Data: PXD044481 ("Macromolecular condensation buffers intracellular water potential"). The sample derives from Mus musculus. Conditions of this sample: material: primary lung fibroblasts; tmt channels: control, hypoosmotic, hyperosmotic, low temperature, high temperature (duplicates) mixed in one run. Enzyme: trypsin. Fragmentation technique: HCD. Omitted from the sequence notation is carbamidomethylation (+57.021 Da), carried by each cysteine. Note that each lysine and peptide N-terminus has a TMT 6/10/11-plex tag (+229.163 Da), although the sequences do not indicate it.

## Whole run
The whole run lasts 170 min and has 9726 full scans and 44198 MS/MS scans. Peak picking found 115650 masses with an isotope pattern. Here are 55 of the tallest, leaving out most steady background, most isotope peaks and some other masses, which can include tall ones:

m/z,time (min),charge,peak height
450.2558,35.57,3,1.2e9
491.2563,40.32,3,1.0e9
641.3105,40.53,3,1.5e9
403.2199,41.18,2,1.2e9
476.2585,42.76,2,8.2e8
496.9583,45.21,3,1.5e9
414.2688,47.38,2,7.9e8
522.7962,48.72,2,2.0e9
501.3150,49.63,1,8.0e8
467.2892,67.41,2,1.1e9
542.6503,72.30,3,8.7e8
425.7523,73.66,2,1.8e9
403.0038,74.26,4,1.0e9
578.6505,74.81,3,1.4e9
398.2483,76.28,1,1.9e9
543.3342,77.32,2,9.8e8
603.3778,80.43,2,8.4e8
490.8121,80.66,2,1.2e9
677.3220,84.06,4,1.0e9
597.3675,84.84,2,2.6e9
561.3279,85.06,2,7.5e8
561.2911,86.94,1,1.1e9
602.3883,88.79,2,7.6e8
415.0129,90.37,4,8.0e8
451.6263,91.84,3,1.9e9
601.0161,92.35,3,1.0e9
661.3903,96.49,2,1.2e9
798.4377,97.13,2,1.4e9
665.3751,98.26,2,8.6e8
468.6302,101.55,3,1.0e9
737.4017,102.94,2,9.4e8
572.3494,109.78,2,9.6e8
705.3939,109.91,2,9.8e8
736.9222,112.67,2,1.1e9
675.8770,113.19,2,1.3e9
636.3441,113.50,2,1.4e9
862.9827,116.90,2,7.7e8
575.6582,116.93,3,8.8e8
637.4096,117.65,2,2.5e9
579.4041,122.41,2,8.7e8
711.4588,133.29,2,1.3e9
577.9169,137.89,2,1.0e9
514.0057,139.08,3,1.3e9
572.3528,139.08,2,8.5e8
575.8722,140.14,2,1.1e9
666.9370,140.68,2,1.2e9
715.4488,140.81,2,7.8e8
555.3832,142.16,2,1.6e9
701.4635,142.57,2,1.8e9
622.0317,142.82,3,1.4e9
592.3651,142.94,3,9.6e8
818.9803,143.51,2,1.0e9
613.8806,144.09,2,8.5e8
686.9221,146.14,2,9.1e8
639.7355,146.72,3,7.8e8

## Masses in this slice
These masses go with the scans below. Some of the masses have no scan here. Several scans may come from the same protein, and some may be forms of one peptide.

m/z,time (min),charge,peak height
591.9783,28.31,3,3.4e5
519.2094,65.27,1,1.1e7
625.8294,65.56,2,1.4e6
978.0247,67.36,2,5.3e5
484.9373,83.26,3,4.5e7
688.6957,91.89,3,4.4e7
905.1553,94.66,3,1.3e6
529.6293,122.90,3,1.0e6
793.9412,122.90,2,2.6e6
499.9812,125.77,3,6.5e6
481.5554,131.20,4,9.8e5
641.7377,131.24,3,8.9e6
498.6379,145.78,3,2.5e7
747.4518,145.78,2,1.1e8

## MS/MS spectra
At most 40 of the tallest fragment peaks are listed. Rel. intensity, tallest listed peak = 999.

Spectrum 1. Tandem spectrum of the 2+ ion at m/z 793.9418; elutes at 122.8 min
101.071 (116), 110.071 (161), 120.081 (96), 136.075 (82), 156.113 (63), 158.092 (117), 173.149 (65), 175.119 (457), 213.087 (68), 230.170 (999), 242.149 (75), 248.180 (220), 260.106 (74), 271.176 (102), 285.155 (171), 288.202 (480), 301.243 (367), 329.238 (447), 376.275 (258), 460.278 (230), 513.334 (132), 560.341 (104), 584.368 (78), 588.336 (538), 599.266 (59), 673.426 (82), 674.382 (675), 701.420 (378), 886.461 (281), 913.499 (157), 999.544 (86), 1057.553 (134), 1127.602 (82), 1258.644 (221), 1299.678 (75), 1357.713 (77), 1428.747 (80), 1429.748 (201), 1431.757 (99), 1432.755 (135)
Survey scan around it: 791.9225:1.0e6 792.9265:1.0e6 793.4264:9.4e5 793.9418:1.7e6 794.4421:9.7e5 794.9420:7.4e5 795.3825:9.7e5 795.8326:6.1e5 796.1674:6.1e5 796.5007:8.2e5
Peptide: VMQLPDSGLEIR, very strong, 99%
Marked peaks: 175.119 (y1), 288.202 (y2), 674.382 (y6), 886.461 (y8), 999.544 (y9), 1127.602 (y10), 1258.644 (y11), 329.238 (b1), 460.278 (b2), 588.336 (b3), 701.420 (b4), 913.499 (b6), 1057.553 (b8), 1299.678 (b10), 158.092 (y1-NH3), 271.176 (y2-NH3), 301.243 (a1), 560.341 (a3), 673.426 (a4), 213.087 (internal-PD), 242.149 (internal-QL), 260.106 (internal-MQ), 599.266 (internal-PDSGLE), 101.071 (imm Q), 230.170 (cleaved tag)

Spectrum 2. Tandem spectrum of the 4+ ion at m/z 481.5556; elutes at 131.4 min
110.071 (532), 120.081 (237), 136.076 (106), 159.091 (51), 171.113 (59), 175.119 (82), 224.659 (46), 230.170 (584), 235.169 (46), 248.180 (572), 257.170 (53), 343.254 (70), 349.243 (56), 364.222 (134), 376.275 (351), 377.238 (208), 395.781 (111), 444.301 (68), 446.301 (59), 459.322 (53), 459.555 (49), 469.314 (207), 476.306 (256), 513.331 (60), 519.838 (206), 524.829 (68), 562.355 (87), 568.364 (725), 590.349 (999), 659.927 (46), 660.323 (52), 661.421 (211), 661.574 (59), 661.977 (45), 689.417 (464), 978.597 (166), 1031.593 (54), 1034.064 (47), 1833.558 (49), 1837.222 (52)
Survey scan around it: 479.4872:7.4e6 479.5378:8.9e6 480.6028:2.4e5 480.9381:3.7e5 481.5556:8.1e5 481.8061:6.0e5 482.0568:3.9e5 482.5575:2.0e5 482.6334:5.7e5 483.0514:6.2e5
Peptide: FVNVVPTFGKK, very strong, 99%
Marked peaks: 376.275 (y1), 395.781 (y3++), 469.314 (y4++), 519.838 (y5++), 568.364 (y6++), 377.238 (b1), 476.306 (b2), 590.349 (b3), 689.417 (b4), 349.243 (a1), 562.355 (a3), 661.421 (a4), 120.081 (imm F), 230.170 (cleaved tag)

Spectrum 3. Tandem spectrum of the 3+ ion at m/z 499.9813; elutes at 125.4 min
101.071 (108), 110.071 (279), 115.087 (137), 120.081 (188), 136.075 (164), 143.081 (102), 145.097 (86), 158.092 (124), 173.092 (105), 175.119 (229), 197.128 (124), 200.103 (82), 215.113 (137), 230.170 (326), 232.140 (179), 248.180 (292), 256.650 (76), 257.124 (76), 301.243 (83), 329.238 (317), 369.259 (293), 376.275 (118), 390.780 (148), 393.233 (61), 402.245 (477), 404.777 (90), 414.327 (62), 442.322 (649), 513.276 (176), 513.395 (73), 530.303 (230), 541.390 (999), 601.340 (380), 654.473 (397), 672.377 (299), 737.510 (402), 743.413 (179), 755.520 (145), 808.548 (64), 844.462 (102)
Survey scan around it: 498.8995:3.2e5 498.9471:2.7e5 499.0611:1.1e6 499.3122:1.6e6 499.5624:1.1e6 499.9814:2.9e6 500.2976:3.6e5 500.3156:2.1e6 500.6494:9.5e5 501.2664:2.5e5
Peptide: VIVLTAAAQGIGR, very strong, 99%
Marked peaks: 175.119 (y1), 232.140 (y2), 402.245 (y4), 530.303 (y5), 601.340 (y6), 672.377 (y7), 743.413 (y8), 844.462 (y9), 329.238 (b1), 442.322 (b2), 541.390 (b3), 654.473 (b4), 755.520 (b5), 158.092 (y1-NH3), 215.113 (y2-NH3), 513.276 (y5-NH3), 737.510 (b5-H2O), 808.548 (b6-H2O), 301.243 (a1), 414.327 (a2), 513.395 (a3), 115.087 (internal-AA-CO), 143.081 (internal-AA), 145.097 (internal-TA-CO), 173.092 (internal-TA), 200.103 (internal-AQ), 257.124 (internal-AQG), 101.071 (imm Q), 230.170 (cleaved tag)

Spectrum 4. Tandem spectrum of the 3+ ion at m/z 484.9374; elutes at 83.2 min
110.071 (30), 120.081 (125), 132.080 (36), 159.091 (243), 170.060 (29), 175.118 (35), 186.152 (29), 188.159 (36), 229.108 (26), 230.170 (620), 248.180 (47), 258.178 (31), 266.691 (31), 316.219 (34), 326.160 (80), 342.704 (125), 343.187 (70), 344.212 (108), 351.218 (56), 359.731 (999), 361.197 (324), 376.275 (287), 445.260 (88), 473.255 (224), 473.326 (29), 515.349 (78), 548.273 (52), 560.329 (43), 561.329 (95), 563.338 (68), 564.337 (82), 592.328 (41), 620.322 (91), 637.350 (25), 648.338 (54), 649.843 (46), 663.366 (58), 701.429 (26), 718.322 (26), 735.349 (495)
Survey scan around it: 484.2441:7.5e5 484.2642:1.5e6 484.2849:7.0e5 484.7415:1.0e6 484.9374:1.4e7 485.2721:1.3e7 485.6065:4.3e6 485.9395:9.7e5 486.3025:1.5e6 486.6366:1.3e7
Peptide: NEFDWRK, very strong, 99%
Marked peaks: 376.275 (y1), 266.691 (y2++), 359.731 (y3++), 344.212 (b1), 473.255 (b2), 620.322 (b3), 735.349 (b4), 515.349 (y2-NH3), 258.178 (y2-NH3++), 701.429 (y3-NH3), 351.218 (y3-NH3++), 718.322 (b4-NH3), 316.219 (a1), 445.260 (a2), 592.328 (a3), 343.187 (internal-WR), 120.081 (imm F), 159.091 (imm W), 230.170 (cleaved tag)

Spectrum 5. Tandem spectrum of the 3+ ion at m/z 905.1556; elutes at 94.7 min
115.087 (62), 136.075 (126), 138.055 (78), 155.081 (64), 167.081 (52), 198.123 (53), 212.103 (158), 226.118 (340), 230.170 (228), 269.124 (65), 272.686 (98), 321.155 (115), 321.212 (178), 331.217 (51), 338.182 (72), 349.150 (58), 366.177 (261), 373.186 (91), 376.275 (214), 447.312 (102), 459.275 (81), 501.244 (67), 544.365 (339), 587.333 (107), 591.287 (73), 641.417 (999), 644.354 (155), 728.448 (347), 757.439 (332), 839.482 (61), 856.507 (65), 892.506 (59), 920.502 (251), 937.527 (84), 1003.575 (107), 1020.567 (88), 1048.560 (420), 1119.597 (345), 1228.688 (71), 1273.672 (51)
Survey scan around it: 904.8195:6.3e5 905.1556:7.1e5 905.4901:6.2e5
Peptide: TQQGLYQAPGPNPQFQSPPAK with an M+1 precursor, very strong, 98%
Marked peaks: 376.275 (y1), 447.312 (y2), 544.365 (y3), 272.686 (y3++), 641.417 (y4), 321.212 (y4++), 728.448 (y5), 856.507 (y6), 1003.575 (y7), 1228.688 (y9), 331.217 (b1), 459.275 (b2), 587.333 (b3), 644.354 (b4), 757.439 (b5), 920.502 (b6), 1048.560 (b7), 1119.597 (b8), 1273.672 (b10), 839.482 (y6-NH3), 892.506 (a6), 1020.567 (a7), 155.081 (internal-PG), 198.123 (internal-PQ-CO), 212.103 (internal-PN), 226.118 (internal-PQ), 269.124 (internal-GPN), 366.177 (internal-PGPN), 373.186 (internal-PQF), 501.244 (internal-PQFQ), 591.287 (internal-PGPNPQ), 136.075 (imm Y), 230.170 (cleaved tag)

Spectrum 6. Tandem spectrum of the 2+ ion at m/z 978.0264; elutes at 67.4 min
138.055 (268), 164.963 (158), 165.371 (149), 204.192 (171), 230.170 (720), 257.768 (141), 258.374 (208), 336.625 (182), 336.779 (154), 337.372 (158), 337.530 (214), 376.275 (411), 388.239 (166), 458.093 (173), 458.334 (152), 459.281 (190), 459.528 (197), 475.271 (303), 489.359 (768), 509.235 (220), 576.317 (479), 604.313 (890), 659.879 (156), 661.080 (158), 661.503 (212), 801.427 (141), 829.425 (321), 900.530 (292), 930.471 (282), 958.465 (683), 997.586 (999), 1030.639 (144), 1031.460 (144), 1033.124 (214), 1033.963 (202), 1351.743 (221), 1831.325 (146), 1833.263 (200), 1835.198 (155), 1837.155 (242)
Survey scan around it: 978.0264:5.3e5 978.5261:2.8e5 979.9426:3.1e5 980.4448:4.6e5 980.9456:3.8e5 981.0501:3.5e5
Peptide: GTSEPQEPPAQDLK, very strong, 99%
Marked peaks: 376.275 (y1), 489.359 (y2), 900.530 (y6), 997.586 (y7), 1351.743 (y10), 388.239 (b2), 475.271 (b3), 604.313 (b4), 829.425 (b6), 958.465 (b7), 576.317 (a4), 801.427 (a6), 930.471 (a7), 509.235 (internal-PPAQD), 230.170 (cleaved tag)

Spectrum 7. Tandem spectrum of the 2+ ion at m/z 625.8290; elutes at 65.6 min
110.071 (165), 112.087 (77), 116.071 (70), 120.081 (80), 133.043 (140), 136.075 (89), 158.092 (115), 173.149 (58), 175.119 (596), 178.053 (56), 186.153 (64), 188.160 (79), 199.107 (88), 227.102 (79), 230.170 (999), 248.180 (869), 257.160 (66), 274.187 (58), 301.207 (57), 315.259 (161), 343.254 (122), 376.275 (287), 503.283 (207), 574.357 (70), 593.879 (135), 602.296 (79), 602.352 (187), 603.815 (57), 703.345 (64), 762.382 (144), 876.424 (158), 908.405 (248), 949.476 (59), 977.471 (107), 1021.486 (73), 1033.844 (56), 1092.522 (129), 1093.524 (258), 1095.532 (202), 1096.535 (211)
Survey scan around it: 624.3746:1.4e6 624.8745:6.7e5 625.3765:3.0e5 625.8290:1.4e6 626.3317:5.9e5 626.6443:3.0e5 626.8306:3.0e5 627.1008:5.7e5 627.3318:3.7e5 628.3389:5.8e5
Peptide: ICVCNTVR, very strong, 99%
Marked peaks: 175.119 (y1), 274.187 (y2), 908.405 (y7), 343.254 (b1), 503.283 (b2), 602.352 (b3), 762.382 (b4), 876.424 (b5), 977.471 (b6), 158.092 (y1-NH3), 257.160 (y2-NH3), 315.259 (a1), 574.357 (a3), 949.476 (a6), 112.087 (imm R-NH3), 133.043 (imm C(cam)), 230.170 (cleaved tag)

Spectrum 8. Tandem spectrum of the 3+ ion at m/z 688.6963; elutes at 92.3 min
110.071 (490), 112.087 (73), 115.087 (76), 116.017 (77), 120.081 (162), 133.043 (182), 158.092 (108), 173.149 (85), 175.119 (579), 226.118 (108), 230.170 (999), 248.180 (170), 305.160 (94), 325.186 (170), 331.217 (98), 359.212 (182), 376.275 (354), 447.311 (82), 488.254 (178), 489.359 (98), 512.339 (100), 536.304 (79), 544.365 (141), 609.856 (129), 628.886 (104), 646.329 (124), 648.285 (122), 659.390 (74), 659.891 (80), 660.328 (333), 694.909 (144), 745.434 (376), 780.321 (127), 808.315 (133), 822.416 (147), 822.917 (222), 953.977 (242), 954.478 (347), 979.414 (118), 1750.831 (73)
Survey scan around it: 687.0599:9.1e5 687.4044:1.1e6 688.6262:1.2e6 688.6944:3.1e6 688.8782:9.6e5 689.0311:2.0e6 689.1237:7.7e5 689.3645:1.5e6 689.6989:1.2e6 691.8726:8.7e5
Peptide: EECCPGKPLNVFR, very strong, 99%
Marked peaks: 175.119 (y1), 745.434 (y6), 628.886 (y9++), 359.212 (b1), 488.254 (b2), 648.285 (b3), 808.315 (b4), 660.328 (b7++), 822.416 (b10++), 158.092 (y1-NH3), 305.160 (y2-NH3), 331.217 (a1), 780.321 (a4), 325.186 (internal-PLN), 512.339 (internal-PGK), 112.087 (imm R-NH3), 120.081 (imm F), 133.043 (imm C(cam)), 230.170 (cleaved tag), 822.917 (b10++ isotope)

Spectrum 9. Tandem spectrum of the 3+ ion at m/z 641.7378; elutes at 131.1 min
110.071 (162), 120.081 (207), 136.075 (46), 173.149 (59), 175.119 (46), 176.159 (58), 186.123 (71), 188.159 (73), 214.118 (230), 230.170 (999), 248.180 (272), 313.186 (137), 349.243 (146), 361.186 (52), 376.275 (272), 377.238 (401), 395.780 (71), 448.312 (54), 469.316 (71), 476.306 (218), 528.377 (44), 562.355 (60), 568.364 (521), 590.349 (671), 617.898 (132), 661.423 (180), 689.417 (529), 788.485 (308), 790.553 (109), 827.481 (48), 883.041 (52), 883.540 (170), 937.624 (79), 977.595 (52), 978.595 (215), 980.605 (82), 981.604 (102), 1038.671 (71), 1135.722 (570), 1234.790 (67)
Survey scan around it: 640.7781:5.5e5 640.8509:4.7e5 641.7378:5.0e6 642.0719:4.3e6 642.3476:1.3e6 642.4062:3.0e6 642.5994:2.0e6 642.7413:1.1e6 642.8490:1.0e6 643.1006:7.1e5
The same neutral mass as scan 2, at another charge and at about the same time. Shared peaks include that scan's b1, b2, b3, b4, y1, y3++, y4++ and y6++.
Peptide: FVNVVPTFGKK, very strong, 99%
Marked peaks: 376.275 (y1), 790.553 (y3), 395.780 (y3++), 937.624 (y4), 469.316 (y4++), 1038.671 (y5), 1135.722 (y6), 568.364 (y6++), 1234.790 (y7), 617.898 (y7++), 377.238 (b1), 476.306 (b2), 590.349 (b3), 689.417 (b4), 788.485 (b5), 349.243 (a1), 448.312 (a2), 562.355 (a3), 661.423 (a4), 186.123 (internal-VN-CO), 214.118 (internal-VN), 313.186 (internal-VNV), 120.081 (imm F), 230.170 (cleaved tag)

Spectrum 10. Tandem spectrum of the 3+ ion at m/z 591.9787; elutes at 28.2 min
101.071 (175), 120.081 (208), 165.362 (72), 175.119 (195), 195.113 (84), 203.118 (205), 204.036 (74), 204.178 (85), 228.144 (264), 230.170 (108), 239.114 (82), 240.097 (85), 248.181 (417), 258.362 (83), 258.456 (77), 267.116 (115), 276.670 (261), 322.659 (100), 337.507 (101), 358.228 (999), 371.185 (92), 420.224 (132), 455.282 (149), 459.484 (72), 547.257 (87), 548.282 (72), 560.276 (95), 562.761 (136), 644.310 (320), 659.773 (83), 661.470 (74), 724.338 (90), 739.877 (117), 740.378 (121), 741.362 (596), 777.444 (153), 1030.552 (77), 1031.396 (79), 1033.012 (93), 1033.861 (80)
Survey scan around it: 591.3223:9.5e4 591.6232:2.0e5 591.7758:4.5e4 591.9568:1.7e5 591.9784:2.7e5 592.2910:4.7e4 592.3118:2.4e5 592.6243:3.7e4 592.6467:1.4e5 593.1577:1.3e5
Peptide: QPPPQQQPPSGNNR, very strong, 99%
Marked peaks: 175.119 (y1), 547.257 (y5), 644.310 (y6), 322.659 (y6++), 741.362 (y7), 371.185 (y7++), 358.228 (b1), 455.282 (b2), 777.444 (b5), 724.338 (y7-NH3), 195.113 (internal-PP), 420.224 (internal-PPPQ), 548.282 (internal-PPPQQ), 101.071 (imm Q), 230.170 (cleaved tag)

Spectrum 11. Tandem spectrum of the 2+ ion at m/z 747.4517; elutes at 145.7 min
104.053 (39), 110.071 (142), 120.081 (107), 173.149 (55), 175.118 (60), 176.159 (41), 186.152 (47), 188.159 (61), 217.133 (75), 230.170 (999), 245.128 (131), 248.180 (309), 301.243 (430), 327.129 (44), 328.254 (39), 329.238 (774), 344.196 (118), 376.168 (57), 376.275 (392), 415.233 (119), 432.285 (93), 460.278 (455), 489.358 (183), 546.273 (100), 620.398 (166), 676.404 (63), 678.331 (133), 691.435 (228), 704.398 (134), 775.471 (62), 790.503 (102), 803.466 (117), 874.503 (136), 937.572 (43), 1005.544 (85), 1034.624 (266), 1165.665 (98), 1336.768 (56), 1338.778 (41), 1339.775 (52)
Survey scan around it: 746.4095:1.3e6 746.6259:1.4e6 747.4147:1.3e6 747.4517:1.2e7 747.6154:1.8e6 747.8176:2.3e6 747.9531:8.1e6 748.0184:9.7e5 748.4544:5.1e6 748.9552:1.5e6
Peptide: VMPFVAMIK, very strong, 99%
Marked peaks: 376.275 (y1), 489.358 (y2), 620.398 (y3), 691.435 (y4), 790.503 (y5), 937.572 (y6), 1034.624 (y7), 1165.665 (y8), 329.238 (b1), 460.278 (b2), 704.398 (b4), 803.466 (b5), 874.503 (b6), 1005.544 (b7), 301.243 (a1), 432.285 (a2), 676.404 (a4), 775.471 (a5), 217.133 (internal-PF-CO), 245.128 (internal-PF), 344.196 (internal-PFV), 376.168 (internal-MPF), 415.233 (internal-PFVA), 546.273 (internal-PFVAM), 104.053 (imm M), 120.081 (imm F), 230.170 (cleaved tag)

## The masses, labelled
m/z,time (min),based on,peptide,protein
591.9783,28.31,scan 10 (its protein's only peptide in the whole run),QPPPQQQPPSGNNR,Nup42 (rests on one peptide)
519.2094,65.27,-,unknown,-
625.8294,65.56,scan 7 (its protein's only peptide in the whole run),ICVCNTVR,Ints8 (rests on one peptide)
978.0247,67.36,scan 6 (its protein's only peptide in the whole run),GTSEPQEPPAQDLK,Bcar1 (rests on one peptide)
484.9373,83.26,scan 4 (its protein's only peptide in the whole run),NEFDWRK,Ephx1 (rests on one peptide)
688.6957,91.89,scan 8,EECCPGKPLNVFR,Lars1
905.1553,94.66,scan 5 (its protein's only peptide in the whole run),TQQGLYQAPGPNPQFQSPPAK with an M+1 precursor,Bcar1 (rests on one peptide)
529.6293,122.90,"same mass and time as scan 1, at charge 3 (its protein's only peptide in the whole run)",VMQLPDSGLEIR,Dvl1 (rests on one peptide)
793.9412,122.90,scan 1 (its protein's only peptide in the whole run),VMQLPDSGLEIR,Dvl1 (rests on one peptide)
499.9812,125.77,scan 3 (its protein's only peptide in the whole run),VIVLTAAAQGIGR,Bdh2 (rests on one peptide)
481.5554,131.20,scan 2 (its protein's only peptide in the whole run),FVNVVPTFGKK,Fau (rests on one peptide)
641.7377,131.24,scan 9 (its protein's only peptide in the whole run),FVNVVPTFGKK,Fau (rests on one peptide)
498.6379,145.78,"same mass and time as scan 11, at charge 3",VMPFVAMIK,Lars1
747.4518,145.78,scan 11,VMPFVAMIK,Lars1

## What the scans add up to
- Scans 5 and 6: 2 peptides of Breast cancer anti-estrogen resistance protein 1 (Bcar1, Q61140). These scans cover residues 127-147 and 496-509 of its 874 residues.
- Scans 8 and 11: 2 peptides of Leucine--tRNA ligase, cytoplasmic (Lars1, Q8BMJ2). These scans cover residues 991-999 and 1052-1064 of its 1178 residues.